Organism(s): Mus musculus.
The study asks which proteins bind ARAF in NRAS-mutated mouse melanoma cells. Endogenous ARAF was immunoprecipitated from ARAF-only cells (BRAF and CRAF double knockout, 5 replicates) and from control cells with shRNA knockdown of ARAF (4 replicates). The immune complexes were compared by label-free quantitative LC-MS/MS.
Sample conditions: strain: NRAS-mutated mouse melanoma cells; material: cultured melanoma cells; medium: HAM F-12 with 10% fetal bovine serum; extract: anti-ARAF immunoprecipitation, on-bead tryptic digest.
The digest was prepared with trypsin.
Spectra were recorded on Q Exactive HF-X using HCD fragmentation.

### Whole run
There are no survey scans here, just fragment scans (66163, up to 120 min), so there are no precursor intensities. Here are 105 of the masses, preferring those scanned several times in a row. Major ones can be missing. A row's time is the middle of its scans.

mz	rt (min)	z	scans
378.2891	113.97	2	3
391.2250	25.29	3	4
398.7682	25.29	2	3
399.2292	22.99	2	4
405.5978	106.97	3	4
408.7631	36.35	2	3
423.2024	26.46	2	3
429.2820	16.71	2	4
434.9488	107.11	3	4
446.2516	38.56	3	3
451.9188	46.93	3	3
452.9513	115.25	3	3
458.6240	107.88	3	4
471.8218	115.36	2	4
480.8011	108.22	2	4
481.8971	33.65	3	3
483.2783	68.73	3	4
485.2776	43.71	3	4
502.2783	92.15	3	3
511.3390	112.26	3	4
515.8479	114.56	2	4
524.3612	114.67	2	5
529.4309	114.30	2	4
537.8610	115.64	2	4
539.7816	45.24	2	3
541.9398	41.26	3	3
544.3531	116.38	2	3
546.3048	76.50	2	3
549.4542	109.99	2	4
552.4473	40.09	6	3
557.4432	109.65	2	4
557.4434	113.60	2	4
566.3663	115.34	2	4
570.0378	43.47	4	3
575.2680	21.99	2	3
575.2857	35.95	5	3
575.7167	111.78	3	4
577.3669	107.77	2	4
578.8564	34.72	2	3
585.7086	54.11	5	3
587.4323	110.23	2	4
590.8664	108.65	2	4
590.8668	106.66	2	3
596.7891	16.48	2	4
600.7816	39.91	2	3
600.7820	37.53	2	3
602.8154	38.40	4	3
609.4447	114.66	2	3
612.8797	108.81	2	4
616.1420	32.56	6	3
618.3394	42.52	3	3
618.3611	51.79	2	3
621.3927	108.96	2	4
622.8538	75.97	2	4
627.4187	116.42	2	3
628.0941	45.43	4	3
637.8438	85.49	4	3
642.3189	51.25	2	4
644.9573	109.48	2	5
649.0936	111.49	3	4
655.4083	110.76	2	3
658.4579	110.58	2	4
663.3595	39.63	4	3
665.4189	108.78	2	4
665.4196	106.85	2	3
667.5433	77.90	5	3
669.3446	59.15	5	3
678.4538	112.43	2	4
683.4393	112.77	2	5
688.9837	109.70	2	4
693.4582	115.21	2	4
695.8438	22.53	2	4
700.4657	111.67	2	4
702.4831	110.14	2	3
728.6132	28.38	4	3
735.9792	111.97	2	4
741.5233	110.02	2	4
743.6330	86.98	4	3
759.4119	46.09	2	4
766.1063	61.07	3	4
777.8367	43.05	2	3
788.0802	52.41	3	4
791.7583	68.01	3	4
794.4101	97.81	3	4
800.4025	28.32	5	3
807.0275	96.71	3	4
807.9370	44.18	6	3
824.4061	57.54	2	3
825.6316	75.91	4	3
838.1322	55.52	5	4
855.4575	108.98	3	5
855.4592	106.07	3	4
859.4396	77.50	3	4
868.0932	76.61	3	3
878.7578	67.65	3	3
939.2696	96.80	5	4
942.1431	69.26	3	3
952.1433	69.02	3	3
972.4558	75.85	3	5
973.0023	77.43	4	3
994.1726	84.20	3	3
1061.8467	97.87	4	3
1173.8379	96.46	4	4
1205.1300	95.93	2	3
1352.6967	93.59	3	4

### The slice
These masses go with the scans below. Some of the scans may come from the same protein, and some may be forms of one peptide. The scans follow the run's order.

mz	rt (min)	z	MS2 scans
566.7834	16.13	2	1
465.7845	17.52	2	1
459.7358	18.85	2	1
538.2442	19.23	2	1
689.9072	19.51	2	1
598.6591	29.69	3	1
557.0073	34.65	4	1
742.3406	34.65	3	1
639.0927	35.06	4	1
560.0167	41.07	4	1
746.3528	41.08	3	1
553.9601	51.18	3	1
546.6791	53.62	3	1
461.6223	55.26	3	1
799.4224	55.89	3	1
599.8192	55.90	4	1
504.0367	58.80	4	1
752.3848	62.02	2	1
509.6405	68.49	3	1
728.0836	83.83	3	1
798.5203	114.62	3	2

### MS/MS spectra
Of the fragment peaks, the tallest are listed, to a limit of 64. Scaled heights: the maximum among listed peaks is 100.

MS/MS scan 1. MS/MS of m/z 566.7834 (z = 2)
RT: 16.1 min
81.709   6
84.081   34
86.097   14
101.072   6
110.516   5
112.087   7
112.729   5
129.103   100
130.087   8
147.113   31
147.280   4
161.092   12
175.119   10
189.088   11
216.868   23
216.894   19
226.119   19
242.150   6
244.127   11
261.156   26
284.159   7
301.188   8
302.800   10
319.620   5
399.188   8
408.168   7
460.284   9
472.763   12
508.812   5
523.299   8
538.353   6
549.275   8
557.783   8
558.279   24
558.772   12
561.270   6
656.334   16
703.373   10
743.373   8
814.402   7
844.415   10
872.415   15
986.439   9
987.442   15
Proposed peptide: unassigned

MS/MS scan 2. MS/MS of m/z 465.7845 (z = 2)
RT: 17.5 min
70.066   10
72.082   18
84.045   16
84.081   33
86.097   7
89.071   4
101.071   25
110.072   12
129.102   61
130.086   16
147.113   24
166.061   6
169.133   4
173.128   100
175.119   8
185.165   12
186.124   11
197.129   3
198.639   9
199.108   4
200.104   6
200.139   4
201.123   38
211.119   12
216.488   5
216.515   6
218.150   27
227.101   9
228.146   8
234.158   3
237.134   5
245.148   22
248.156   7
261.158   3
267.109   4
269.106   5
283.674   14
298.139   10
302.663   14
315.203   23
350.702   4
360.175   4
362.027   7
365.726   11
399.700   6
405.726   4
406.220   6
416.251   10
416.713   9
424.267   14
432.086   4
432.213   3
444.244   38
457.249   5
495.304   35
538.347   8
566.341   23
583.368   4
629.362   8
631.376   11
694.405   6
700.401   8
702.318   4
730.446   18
Proposed peptide: TVVSKTPAK
Confidence: secure
From: Nucleolar and coiled-body phosphoprotein 1 (Nolc1, E9Q5C9)
Fragment ions:
a(2)+ 173.13
y(1)-H2O+ 129.10
b(2)+ 201.12
imm(K-NH3) 84.08
y(2)+ 218.15
y(1)+ 147.11
y(3)+ 315.20
y(7)+ 730.45
imm(V) 72.08
y(1)-NH3+ 130.09
y(6)+ 631.38
y(7)++ 365.73
y(4)+ 416.25
imm(P) 70.07
y(2)-H2O+ 200.14
Probable co-eluting peptide: ARPVAAQAGKPEAK [z=3] - b(2)+ 228.15, b(4)+ 424.27, y(4)+ 444.24, b(5)+ 495.30, b(6)+ 566.34, y(6)+ 629.36, y(7)+ 700.40

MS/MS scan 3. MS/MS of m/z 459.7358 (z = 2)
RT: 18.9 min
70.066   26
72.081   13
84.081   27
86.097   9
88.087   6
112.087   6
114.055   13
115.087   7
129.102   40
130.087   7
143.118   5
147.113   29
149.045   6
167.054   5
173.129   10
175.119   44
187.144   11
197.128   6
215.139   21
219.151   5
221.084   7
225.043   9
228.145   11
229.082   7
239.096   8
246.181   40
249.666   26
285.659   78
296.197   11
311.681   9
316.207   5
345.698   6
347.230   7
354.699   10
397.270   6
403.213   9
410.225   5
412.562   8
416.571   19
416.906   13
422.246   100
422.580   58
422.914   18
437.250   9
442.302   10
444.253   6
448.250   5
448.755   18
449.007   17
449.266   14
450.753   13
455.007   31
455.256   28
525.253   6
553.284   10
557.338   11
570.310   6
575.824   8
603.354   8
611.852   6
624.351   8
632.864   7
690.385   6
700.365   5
Proposed peptide: (+42.01)-ADSSGRVGK
Confidence: probable
From: Prefoldin subunit 2 (Pfdn2, O70591)
Fragment ions:
y(1)-H2O+ 129.10
y(1)+ 147.11
imm(K-NH3) 84.08
imm(V) 72.08
b(1)+ 114.06
y(8)++ 403.21
y(6)+ 603.35
b(2)+ 229.08
y(1)-NH3+ 130.09
imm(R-NH3) 112.09
y(7)+ 690.39
y(7)++ 345.70

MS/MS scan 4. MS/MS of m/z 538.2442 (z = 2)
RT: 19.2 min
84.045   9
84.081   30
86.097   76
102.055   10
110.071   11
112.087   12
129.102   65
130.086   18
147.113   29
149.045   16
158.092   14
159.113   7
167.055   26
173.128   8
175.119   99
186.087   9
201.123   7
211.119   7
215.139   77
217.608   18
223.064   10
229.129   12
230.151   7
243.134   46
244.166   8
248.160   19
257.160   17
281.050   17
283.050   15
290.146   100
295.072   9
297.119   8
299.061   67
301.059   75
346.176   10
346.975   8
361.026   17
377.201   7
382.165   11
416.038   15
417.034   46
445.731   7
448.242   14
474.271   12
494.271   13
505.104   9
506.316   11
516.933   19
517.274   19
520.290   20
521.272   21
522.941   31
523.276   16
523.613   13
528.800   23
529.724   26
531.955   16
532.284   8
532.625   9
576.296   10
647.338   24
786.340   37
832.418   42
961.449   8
Proposed peptide: RYSTYDDR
Confidence: probable
From: BTB/POZ domain-containing adapter for CUL3-mediated RhoA degradation protein 2 (Tnfaip1, O70479)
Fragment ions:
y(2)+ 290.15
y(1)+ 175.12
b(6)+ 786.34
prec-NH3++ 529.72
y(1)-NH3+ 158.09
imm(R-NH3) 112.09
Probable co-eluting peptide: LEGQAQAETK [z=2] - y(1)+ 147.11, b(2)+ 243.13, y(2)+ 248.16, y(3)+ 377.20, y(4)+ 448.24, y(5)+ 576.30, y(6)+ 647.34, y(8)+ 832.42

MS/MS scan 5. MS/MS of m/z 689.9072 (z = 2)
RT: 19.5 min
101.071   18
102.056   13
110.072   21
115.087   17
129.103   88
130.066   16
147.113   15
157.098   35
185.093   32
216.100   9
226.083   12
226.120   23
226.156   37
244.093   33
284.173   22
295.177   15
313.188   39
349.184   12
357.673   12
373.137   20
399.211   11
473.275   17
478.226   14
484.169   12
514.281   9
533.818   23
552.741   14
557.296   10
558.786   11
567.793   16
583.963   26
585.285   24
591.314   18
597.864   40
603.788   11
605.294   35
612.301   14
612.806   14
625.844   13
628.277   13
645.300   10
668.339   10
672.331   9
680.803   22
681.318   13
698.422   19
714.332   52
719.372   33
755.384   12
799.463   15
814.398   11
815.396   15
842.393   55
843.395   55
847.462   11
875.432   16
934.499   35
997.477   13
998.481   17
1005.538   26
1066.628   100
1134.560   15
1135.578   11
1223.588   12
Proposed peptide: SPKPAVTPKPSAAK
Confidence: probable
From: Nucleolar and coiled-body phosphoprotein 1 (Nolc1, E9Q5C9)
Fragment ions:
y(11)+ 1066.63
y(1)-H2O+ 129.10
y(12)++ 597.86
b(3)+ 313.19
a(2)+ 157.10
b(2)+ 185.09
y(11)++ 533.82
y(7)+ 698.42
y(5)+ 473.28
y(1)+ 147.11
y(8)+ 799.46
b(3)-H2O+ 295.18

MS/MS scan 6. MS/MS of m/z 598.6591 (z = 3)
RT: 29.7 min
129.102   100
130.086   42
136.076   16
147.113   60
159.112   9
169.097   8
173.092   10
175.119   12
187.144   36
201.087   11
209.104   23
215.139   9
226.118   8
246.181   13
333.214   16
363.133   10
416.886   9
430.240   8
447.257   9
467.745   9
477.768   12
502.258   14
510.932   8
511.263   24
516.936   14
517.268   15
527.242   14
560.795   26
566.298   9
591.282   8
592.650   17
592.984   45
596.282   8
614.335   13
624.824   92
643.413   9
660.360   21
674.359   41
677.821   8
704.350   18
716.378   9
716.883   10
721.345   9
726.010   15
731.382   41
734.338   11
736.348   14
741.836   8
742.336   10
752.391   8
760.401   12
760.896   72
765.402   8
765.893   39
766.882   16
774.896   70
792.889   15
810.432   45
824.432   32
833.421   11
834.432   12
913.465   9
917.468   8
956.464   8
Proposed peptide: RGSYRGGSISVQVNSVK
Confidence: secure
From: Nucleolar and coiled-body phosphoprotein 1 (Nolc1, E9Q5C9)
Fragment ions:
y(1)-H2O+ 129.10
b(12)++ 624.82
b(15)++ 774.90
y(1)+ 147.11
y(16)-H2O++ 810.43
prec-NH3+++ 592.98
y(1)-NH3+ 130.09
b(13)++ 674.36
b(14)++ 731.38
b(15)-H2O++ 765.89
b(16)++ 824.43
b(11)++ 560.80
b(10)++ 511.26
prec-H2O+++ 592.65
imm(Y) 136.08
y(3)+ 333.21
b(10)-H2O++ 502.26
y(2)+ 246.18
y(4)+ 447.26
b(9)++ 467.75
b(9)-NH3+ 917.47

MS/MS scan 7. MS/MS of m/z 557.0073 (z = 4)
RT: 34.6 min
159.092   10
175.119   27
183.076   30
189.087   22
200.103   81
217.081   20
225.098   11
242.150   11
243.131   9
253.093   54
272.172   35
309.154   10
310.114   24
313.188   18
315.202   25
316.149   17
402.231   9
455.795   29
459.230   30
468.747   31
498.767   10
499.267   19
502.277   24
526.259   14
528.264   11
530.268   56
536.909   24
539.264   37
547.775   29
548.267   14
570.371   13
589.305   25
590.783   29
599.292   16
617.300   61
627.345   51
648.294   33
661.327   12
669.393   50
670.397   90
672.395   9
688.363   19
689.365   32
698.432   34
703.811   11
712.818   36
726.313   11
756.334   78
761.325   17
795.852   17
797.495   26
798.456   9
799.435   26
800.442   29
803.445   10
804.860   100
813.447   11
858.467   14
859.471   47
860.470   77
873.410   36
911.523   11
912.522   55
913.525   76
Proposed peptide: SRSQASPSEDEDTFELRDR
Confidence: secure
From: BTB/POZ domain-containing adapter for CUL3-mediated RhoA degradation protein 2 (Tnfaip1, O70479)
Fragment ions:
y(13)++ 804.86
y(12)++ 756.33
b(6)+ 617.30
b(5)+ 530.27
y(11)++ 712.82
y(10)++ 648.29
y(7)++ 468.75
b(4)+ 459.23
y(9)++ 590.78
y(1)+ 175.12
a(6)+ 589.31
y(13)+++ 536.91
a(5)+ 502.28
y(13)-H2O++ 795.85
b(6)-H2O+ 599.29
y(8)++ 526.26
y(11)-H2O++ 703.81
b(6)++ 309.15
Probable co-eluting peptide: AQLEPVASPAK [z=2] - b(2)+ 200.10, b(3)+ 313.19, y(3)+ 315.20, y(7)+ 669.39, y(9)+ 911.52

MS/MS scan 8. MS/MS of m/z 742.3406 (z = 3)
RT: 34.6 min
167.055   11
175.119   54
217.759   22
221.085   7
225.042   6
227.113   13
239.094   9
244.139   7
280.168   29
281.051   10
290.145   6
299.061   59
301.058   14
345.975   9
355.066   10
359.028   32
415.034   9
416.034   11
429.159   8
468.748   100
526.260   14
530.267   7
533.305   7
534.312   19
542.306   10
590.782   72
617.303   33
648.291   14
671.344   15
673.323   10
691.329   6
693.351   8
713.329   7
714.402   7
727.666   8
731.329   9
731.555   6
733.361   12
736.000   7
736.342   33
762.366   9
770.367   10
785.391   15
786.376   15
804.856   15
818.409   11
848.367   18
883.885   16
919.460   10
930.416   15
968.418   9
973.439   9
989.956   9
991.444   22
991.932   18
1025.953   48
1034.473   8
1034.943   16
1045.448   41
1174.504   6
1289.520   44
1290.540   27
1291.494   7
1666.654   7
The same neutral mass as scan 7, in a different charge state and at about the same time. Recurring here: that scan's b(5)+, b(6)+, y(1)+, y(7)++, y(8)++, y(9)++, y(10)++ and y(13)++.
Proposed peptide: SRSQASPSEDEDTFELRDR
Confidence: secure
From: BTB/POZ domain-containing adapter for CUL3-mediated RhoA degradation protein 2 (Tnfaip1, O70479)
Fragment ions:
y(7)++ 468.75
y(9)++ 590.78
y(1)+ 175.12
b(18)++ 1025.95
b(12)+ 1289.52
b(10)+ 1045.45
prec-H2O+++ 736.34
b(6)+ 617.30
y(4)++ 280.17
y(17)++ 991.44
y(14)++ 848.37
y(15)++ 883.89
b(9)+ 930.42
y(13)++ 804.86
y(5)-NH3+ 671.34
y(10)++ 648.29
y(8)++ 526.26
b(2)-NH3+ 227.11
y(6)-NH3+ 818.41
y(4)-NH3+ 542.31
y(7)-NH3+ 919.46
b(17)++ 968.42
y(8)-NH3+ 1034.47
internal PSED 429.16
b(5)+ 530.27
b(2)+ 244.14
b(15)+ 1666.65
y(18)+++ 713.33
b(11)+ 1174.50
y(2)+ 290.15

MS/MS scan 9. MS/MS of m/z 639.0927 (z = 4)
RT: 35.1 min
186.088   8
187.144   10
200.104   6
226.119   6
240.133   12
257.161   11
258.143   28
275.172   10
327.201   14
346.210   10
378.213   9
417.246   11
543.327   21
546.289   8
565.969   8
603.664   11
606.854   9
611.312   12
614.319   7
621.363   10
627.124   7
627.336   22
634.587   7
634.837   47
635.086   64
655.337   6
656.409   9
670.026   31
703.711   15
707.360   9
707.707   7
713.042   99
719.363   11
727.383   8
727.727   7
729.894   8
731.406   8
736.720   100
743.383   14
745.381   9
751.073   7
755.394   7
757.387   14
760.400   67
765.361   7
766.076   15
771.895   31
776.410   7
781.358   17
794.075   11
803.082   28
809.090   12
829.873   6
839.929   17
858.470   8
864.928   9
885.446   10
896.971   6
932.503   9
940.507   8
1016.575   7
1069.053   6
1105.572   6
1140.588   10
Proposed peptide: ARAGPPGAHRSPATSAGPEQLTGLPR with an M+1 precursor
Confidence: uncertain
From: Mex3 RNA binding family member A (Mex3a, G3UYU0), if the peptide is right
Fragment ions:
prec-NH3++++ iso2 635.09
prec-NH3++++ iso1 634.84
b(17)++ 771.90
y(5)+ 543.33
b(16)++ 743.38
y(6)+ 656.41
prec-NH3++++ 634.59
b(14)-H2O++ 655.34

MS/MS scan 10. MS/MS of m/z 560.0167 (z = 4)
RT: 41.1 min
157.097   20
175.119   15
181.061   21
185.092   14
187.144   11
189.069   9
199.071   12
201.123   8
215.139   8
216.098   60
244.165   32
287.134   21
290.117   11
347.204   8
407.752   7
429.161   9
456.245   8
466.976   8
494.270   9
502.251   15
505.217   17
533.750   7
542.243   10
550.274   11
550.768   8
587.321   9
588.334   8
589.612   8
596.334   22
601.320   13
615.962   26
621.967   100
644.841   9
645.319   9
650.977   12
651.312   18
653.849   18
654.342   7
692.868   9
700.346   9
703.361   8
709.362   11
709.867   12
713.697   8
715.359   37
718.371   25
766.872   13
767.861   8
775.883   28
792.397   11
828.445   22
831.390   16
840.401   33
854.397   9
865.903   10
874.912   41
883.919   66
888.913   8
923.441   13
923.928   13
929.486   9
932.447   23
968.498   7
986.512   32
Proposed peptide: SQASPSEDEDTFELRDRVR
Confidence: secure
From: BTB/POZ domain-containing adapter for CUL3-mediated RhoA degradation protein 2 (Tnfaip1, O70479)
Fragment ions:
y(15)+++ 621.97
y(14)++ 883.92
b(2)+ 216.10
y(14)-H2O++ 874.91
y(13)++ 840.40
y(12)++ 775.88
y(11)++ 718.37
y(15)++ 932.45
y(9)++ 596.33
b(3)+ 287.13
internal SP-CO 157.10
y(16)+++ iso1 651.31
y(10)++ 653.85
y(13)-H2O++ 831.39
y(1)+ 175.12
internal SP 185.09
y(12)-H2O++ 766.87
y(15)-H2O++ 923.44
y(15)-NH3++ 923.93
y(16)+++ 650.98
y(11)-H2O++ iso1 709.87
b(2)-NH3+ 199.07
y(11)-H2O++ 709.36
y(10)-H2O++ 644.84
y(9)-H2O++ 587.32
internal PSED 429.16
y(14)+++ 589.61
y(6)++ 407.75
Probable co-eluting peptide: MGTLNVEEPK [z=2] - b(2)+ 189.07, y(2)+ 244.17, b(3)+ 290.12, y(4)+ 502.25, y(5)+ 601.32, y(6)+ 715.36, y(7)+ 828.45, y(9)+ 986.51

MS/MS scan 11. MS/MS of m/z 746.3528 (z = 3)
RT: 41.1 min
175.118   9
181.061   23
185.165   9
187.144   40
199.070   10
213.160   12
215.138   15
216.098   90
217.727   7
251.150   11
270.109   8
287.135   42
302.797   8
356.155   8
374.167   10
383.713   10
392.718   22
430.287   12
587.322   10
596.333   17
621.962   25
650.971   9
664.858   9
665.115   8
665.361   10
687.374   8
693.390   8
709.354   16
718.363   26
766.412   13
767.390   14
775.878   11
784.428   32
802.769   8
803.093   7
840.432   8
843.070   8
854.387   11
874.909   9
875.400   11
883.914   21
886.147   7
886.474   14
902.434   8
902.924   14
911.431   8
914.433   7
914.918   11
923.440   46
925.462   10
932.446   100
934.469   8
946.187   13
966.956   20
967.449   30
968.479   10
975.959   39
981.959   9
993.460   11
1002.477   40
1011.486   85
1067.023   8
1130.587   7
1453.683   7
Same neutral mass as scan 10, in a different charge state and at about the same time. Shared peaks include that scan's b(2)+, b(3)+, y(1)+, y(9)++, y(11)++, y(12)++, y(14)++ and y(15)++.
Proposed peptide: SQASPSEDEDTFELRDRVR
Confidence: secure
From: BTB/POZ domain-containing adapter for CUL3-mediated RhoA degradation protein 2 (Tnfaip1, O70479)
Fragment ions:
y(15)++ 932.45
b(2)+ 216.10
y(17)++ 1011.49
y(15)-H2O++ 923.44
b(3)+ 287.14
y(17)-H2O++ 1002.48
y(16)++ 975.96
y(16)-NH3++ 967.45
y(11)++ 718.36
y(14)++ 883.91
y(16)-H2O++ 966.96
y(9)++ 596.33
y(11)-H2O++ 709.35
y(3)+ 430.29
y(12)++ 775.88
y(14)-NH3++ 875.40
y(9)-H2O++ 587.32
b(4)+ 374.17
b(2)-NH3+ 199.07
y(1)+ 175.12
y(14)-H2O++ 874.91
b(4)-H2O+ 356.16
b(3)-NH3+ 270.11

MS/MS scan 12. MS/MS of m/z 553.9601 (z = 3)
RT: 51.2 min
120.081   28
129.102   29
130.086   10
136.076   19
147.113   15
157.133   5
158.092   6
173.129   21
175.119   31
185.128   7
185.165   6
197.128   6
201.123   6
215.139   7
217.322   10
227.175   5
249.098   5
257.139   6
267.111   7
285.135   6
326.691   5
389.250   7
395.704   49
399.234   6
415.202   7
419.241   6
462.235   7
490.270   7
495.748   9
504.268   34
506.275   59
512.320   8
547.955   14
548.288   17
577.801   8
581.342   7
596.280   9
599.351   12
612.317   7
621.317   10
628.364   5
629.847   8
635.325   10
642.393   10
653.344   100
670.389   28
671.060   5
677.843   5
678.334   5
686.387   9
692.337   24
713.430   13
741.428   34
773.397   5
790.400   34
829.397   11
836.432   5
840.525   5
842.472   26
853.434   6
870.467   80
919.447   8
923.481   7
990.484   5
Proposed peptide: REILSAAEHFSMIR
Confidence: uncertain
Alternatives: REIISAAEHFSMIR, uncertain
Leucine and isoleucine cannot be told apart here.
From: Mex3 RNA binding family member A (Mex3a, G3UYU0) (or a close relative)
Fragment ions under the best match:
y(5)+ 653.34
b(8)+ 870.47
y(4)+ 506.28
y(6)++ 395.70
y(6)+ 790.40
b(7)+ 741.43
b(9)++ 504.27
y(1)+ 175.12
b(6)+ 670.39
imm(F) 120.08
a(8)+ 842.47
internal LS-CO 173.13
prec-NH3+++ 548.29
prec-H2O+++ 547.96
a(7)+ 713.43
b(5)+ 599.35
b(11)++ 621.32
a(6)+ 642.39
y(8)++ 495.75
y(7)+ 919.45
b(10)++ 577.80
b(4)+ 512.32
b(11)-H2O++ 612.32
internal EH 267.11
b(5)-H2O+ 581.34
internal LS 201.12
y(3)+ 419.24
internal HF-CO 257.14
internal HF 285.14
y(1)-NH3+ 158.09
b(3)+ 399.23
b(8)-NH3+ 853.43
b(6)-H2O++ 326.69
internal IL 227.18
internal EH-H2O 249.10
y(8)+ 990.48

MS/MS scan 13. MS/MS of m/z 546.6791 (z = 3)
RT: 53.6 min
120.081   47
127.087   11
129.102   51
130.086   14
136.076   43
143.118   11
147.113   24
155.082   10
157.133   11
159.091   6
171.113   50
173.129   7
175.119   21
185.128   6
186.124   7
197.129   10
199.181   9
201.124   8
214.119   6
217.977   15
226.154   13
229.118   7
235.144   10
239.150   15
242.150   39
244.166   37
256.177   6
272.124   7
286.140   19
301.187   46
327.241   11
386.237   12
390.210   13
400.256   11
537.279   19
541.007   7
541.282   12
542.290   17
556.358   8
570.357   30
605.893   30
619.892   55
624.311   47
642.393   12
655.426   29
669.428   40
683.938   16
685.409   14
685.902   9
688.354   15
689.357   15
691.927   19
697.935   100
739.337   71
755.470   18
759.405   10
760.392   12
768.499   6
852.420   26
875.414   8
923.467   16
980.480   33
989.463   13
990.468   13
Proposed peptide: VRVPYRVVGLVVGPK
Confidence: secure
From: Mex3 RNA binding family member A (Mex3a, G3UYU0) (or a close relative)
Fragment ions:
b(13)++ 697.94
b(11)++ 619.89
y(1)-H2O+ 129.10
b(2)-NH3++ 120.08
y(3)+ 301.19
imm(Y) 136.08
y(7)+ 669.43
y(2)+ 244.17
b(10)++ 570.36
y(1)+ 147.11
y(13)++ 691.93
b(2)-NH3+ 239.15
y(1)-NH3+ 130.09
y(2)-H2O+ 226.15
b(6)++ 386.24
y(12)++ 642.39
y(4)+ 400.26
prec-NH3+++ 541.01
y(8)+ 768.50
b(2)+ 256.18
Probable co-eluting peptide: LGALDSFGSAR [z=2] - b(2)+ 171.11, y(1)+ 175.12, b(3)+ 242.15, y(4)+ 390.21, y(5)+ 537.28, y(6)+ 624.31, y(7)+ 739.34, y(8)+ 852.42, y(10)+ 980.48

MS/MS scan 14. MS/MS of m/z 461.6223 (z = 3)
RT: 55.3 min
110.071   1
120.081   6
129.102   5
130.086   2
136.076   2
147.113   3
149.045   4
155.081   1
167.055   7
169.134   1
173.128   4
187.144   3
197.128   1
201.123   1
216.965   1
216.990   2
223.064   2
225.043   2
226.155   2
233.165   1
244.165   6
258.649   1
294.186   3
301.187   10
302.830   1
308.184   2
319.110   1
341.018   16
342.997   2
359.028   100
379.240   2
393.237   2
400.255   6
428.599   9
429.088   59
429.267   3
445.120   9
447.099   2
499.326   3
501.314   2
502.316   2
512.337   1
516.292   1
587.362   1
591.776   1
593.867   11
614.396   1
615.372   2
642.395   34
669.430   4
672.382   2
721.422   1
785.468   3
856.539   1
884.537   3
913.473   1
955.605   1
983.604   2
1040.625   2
Compared with scan 13, this peptide measures about 255.17 Da lighter. Recurring here: that scan's y(1)+, y(2)+, y(3)+, y(4)+, y(7)+ and y(12)++. Shifted by that mass, divided by the ion's charge: scan 13's b(6)++ to 258.65 (b(4)++ here).
Proposed peptide: VPYRVVGLVVGPK
Confidence: secure
From: Mex3 RNA binding family member A (Mex3a, G3UYU0) (or a close relative)
Fragment ions:
y(12)++ 642.40
y(11)++ 593.87
y(3)+ 301.19
y(12)+++ 428.60
y(2)+ 244.17
y(4)+ 400.26
y(1)-H2O+ 129.10
y(7)+ 669.43
b(8)+ 884.54
y(1)+ 147.11
y(5)+ 499.33
b(9)+ 983.60
imm(Y) 136.08
internal PYRVVG 672.38
y(1)-NH3+ 130.09
y(2)-H2O+ 226.16
b(5)++ 308.18
a(9)+ 955.61
a(2)+ 169.13
y(10)++ 512.34
b(2)+ 197.13
b(4)+ 516.29
a(8)+ 856.54
b(4)++ 258.65

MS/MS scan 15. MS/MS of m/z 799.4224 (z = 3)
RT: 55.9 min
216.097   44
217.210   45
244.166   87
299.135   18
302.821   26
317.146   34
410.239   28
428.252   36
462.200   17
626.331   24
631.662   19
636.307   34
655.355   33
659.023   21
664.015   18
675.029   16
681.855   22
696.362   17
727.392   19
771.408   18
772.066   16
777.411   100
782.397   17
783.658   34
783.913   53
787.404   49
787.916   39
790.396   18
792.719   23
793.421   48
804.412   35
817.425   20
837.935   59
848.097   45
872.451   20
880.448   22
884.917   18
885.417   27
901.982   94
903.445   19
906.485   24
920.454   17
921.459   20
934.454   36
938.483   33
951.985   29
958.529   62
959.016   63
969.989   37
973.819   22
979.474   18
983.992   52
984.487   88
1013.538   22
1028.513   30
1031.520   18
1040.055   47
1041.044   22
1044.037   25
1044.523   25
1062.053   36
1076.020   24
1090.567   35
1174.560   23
Proposed peptide: TNTYIKTPVRGEEPVFMVTGR with an M+1 precursor
Confidence: probable
From: Mex3 RNA binding family member A (Mex3a, G3UYU0)
Fragment ions:
y(16)++ 901.98
y(17)++ 958.53
y(15)++ 837.94
y(14)++ 787.40
y(18)++ 1040.06
b(2)+ 216.10
b(3)+ 317.15
y(8)+ 906.49
y(19)+++ 727.39
b(3)-H2O+ 299.14
b(4)-H2O+ 462.20

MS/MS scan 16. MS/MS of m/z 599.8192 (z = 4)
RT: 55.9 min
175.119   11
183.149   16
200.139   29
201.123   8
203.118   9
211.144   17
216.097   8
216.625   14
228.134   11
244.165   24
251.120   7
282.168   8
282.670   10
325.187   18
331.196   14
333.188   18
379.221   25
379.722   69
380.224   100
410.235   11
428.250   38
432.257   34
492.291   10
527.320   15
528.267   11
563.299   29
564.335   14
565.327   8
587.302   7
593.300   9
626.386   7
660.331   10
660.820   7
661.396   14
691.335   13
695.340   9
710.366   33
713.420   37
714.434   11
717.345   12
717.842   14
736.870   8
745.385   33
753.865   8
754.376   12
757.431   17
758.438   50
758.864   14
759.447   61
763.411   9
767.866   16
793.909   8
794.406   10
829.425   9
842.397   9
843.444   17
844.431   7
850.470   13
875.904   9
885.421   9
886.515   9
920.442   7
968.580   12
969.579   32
Proposed peptide: TNTYIKTPVRGEEPVFMVTGR with an M+1 precursor
Confidence: probable
From: Mex3 RNA binding family member A (Mex3a, G3UYU0)
Fragment ions:
y(4)+ 432.26
b(13)++ 745.39
y(6)+ 710.37
y(5)+ 563.30
y(3)+ 333.19
b(15)++ 843.44
y(1)+ 175.12
b(14)++ iso1 794.41
y(15)-NH3++ 829.43
b(2)+ 216.10
b(14)++ 793.91
b(13)-NH3++ 736.87

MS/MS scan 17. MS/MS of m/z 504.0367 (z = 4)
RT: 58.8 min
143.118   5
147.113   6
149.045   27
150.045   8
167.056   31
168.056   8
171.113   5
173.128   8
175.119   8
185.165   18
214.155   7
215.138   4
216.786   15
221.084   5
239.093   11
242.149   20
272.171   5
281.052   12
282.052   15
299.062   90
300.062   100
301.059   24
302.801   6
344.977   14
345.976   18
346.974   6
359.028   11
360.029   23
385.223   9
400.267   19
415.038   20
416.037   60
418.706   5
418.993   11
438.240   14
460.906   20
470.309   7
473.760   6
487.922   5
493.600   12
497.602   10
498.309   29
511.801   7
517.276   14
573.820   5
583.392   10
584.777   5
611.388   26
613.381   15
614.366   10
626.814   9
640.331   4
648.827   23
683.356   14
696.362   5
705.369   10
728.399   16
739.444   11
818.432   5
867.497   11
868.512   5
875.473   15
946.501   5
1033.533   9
Proposed peptide: VRELLQQISAFDNVPRK
Confidence: secure
From: Cell growth-regulating nucleolar protein (Lyar, Q08288)
Fragment ions:
b(4)+ 498.31
b(5)+ 611.39
y(3)+ 400.27
y(6)+ 728.40
y(5)+ 613.38
y(7)+ 875.47
y(7)++ 438.24
y(9)++ 517.28
b(7)+ 867.50
b(6)+ 739.44
a(5)+ 583.39
y(9)+ 1033.53
b(3)+ 385.22
a(4)+ 470.31
y(8)++ 473.76
y(1)+ 147.11
y(8)+ 946.50
y(10)++ 573.82

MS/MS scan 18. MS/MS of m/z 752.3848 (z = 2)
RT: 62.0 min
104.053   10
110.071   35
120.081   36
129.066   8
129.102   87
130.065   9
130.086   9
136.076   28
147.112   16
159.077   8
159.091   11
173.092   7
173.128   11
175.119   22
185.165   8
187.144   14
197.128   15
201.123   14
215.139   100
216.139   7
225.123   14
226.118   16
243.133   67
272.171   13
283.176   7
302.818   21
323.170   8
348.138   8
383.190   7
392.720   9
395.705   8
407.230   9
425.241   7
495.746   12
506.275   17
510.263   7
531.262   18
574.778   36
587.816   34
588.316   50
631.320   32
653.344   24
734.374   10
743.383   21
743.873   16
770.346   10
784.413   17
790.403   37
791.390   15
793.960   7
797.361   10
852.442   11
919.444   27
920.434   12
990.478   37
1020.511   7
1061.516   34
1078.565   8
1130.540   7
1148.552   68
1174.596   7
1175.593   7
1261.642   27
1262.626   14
Proposed peptide: EILSAAEHFSMIR
Confidence: uncertain
Alternatives: EIISAAEHFSMIR, uncertain
Leucine and isoleucine cannot be told apart here.
From: Mex3 RNA binding family member A (Mex3a, G3UYU0) (or a close relative)
Fragment ions under the best match:
a(2)+ 215.14
y(10)+ 1148.55
b(2)+ 243.13
y(8)+ 990.48
y(6)+ 790.40
imm(F) 120.08
y(10)++ 574.78
imm(H) 110.07
y(9)+ 1061.52
y(11)++ 631.32
y(11)+ 1261.64
y(7)+ 919.44
y(5)+ 653.34
y(1)+ 175.12
prec-H2O++ 743.38
y(9)++ 531.26
y(4)+ 506.28
prec-NH3++ 743.87
internal LS 201.12
b(2)-H2O+ 225.12
y(8)++ 495.75
internal LS-CO 173.13
imm(M) 104.05
y(6)++ 395.71
internal SA 159.08
y(10)-H2O+ 1130.54
b(4)-H2O+ 425.24

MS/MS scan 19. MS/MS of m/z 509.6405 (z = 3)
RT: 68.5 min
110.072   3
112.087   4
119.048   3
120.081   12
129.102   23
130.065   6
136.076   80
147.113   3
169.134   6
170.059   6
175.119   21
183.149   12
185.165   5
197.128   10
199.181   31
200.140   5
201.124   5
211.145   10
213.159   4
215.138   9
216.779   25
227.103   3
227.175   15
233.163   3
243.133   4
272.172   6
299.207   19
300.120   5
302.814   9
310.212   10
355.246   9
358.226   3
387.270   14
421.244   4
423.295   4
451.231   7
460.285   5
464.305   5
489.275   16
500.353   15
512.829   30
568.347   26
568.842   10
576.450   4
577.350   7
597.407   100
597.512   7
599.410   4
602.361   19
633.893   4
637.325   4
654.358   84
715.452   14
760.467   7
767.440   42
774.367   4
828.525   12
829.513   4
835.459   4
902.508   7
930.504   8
Proposed peptide: RVVPSDLYPLVLR
Confidence: secure
From: Nucleolar and coiled-body phosphoprotein 1 (Nolc1, E9Q5C9)
Fragment ions:
y(5)+ 597.41
b(6)+ 654.36
imm(Y) 136.08
b(7)+ 767.44
y(1)+ 175.12
y(5)++ 299.21
y(4)+ 500.35
y(3)+ 387.27
b(2)-NH3++ 120.08
internal PL-CO 183.15
internal PLV 310.21
internal PL 211.15
internal VP 197.13
b(3)+ 355.25
b(8)+ 930.50
y(6)+ 760.47
a(8)+ 902.51
internal VP-CO 169.13
internal PSD 300.12
internal LV-CO 185.17
internal LV 213.16
b(6)-NH3+ 637.33
internal PLVL 423.30
imm(R-NH3) 112.09

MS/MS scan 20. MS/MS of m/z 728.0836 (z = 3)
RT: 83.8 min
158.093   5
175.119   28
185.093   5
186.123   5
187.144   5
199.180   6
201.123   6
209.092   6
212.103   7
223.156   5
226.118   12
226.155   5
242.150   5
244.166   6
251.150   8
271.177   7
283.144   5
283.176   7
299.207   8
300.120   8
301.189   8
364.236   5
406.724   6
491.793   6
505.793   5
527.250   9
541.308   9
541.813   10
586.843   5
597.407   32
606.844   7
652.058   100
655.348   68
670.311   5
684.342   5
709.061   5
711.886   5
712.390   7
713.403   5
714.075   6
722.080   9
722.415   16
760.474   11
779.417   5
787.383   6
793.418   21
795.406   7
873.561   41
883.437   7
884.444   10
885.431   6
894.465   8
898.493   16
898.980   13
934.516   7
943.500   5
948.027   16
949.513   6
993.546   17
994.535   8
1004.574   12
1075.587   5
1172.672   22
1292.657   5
Relative to scan 19, this peptide measures about 655.33 Da heavier. Shared peaks include that scan's y(1)+, y(5)+, y(5)++ and y(6)+.
Proposed peptide: (+42.01)-ADTGLRRVVPSDLYPLVLR
Confidence: probable
From: Nucleolar and coiled-body phosphoprotein 1 (Nolc1, E9Q5C9)
Fragment ions:
y(17)+++ 652.06
b(12)++ 655.35
y(7)+ 873.56
y(5)+ 597.41
y(1)+ 175.12
y(10)+ 1172.67
b(14)++ 793.42
b(9)-NH3+ 993.55
b(17)++ 948.03
prec-NH3+++ 722.42
b(16)++ 898.49
b(18)++ 1004.57
y(6)+ 760.47
prec-H2O+++ 722.08
internal PSD 300.12
y(5)++ 299.21
b(13)++ iso1 712.39
b(7)-NH3+ 795.41
y(2)-NH3+ 271.18
b(7)++ 406.72
b(13)++ 711.89
b(12)-NH3+ 1292.66
y(1)-NH3+ 158.09
internal PS 185.09
b(9)++ 505.79
y(10)++ 586.84

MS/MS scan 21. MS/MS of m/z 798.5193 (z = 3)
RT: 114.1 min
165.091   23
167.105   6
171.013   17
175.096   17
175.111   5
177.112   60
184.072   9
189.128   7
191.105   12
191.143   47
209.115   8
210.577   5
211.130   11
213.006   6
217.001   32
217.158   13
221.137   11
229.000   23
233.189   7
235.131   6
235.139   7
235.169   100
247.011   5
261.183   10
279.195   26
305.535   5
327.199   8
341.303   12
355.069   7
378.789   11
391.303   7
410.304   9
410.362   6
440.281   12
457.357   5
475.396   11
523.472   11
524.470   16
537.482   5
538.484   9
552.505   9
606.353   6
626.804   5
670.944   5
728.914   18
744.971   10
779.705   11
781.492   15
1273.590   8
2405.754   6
Proposed peptide: no peptide assigned

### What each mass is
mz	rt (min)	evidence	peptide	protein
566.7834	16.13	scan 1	no label	-
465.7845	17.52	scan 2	TVVSKTPAK	Nolc1
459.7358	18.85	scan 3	(+42.01)-ADSSGRVGK	Pfdn2
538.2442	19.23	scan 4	RYSTYDDR	Tnfaip1
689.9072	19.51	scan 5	SPKPAVTPKPSAAK	Nolc1
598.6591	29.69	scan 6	RGSYRGGSISVQVNSVK	Nolc1
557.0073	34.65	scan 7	SRSQASPSEDEDTFELRDR	Tnfaip1
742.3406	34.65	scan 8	SRSQASPSEDEDTFELRDR	Tnfaip1
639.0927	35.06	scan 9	ARAGPPGAHRSPATSAGPEQLTGLPR with an M+1 precursor (uncertain)	Mex3a, if the peptide is right
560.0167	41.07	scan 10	SQASPSEDEDTFELRDRVR	Tnfaip1
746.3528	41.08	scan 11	SQASPSEDEDTFELRDRVR	Tnfaip1
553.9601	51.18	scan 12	REILSAAEHFSMIR (I or L uncertain)	Mex3a (or a close relative)
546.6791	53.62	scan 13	VRVPYRVVGLVVGPK	Mex3a (or a close relative)
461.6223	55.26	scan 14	VPYRVVGLVVGPK	Mex3a (or a close relative)
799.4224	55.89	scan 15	TNTYIKTPVRGEEPVFMVTGR with an M+1 precursor	Mex3a
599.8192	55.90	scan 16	TNTYIKTPVRGEEPVFMVTGR with an M+1 precursor	Mex3a
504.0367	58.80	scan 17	VRELLQQISAFDNVPRK	Lyar
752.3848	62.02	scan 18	EILSAAEHFSMIR (I or L uncertain)	Mex3a (or a close relative)
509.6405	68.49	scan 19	RVVPSDLYPLVLR	Nolc1
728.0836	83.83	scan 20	(+42.01)-ADTGLRRVVPSDLYPLVLR	Nolc1
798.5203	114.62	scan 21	no label	-

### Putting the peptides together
- Scans 2, 5, 6, 19 and 20: 5 peptides of Nucleolar and coiled-body phosphoprotein 1 (Nolc1, E9Q5C9). These scans cover residues 2-20, 352-360, 394-407 and 682-698 of its 702 residues.
- Scans 4, 7, 8, 10 and 11: 3 peptides of BTB/POZ domain-containing adapter for CUL3-mediated RhoA degradation protein 2 (Tnfaip1, O70479). These scans cover residues 273-293 and 299-306 of its 316 residues.
- Scans 12, 13, 14, 15, 16 and 18: 5 peptides of Mex3 RNA binding family member A (Mex3a, G3UYU0). These scans cover residues 162-182, 191-204 and 228-242 of its 520 residues. 4 of the peptides could also come from a close relative. Scan 9 may belong here too.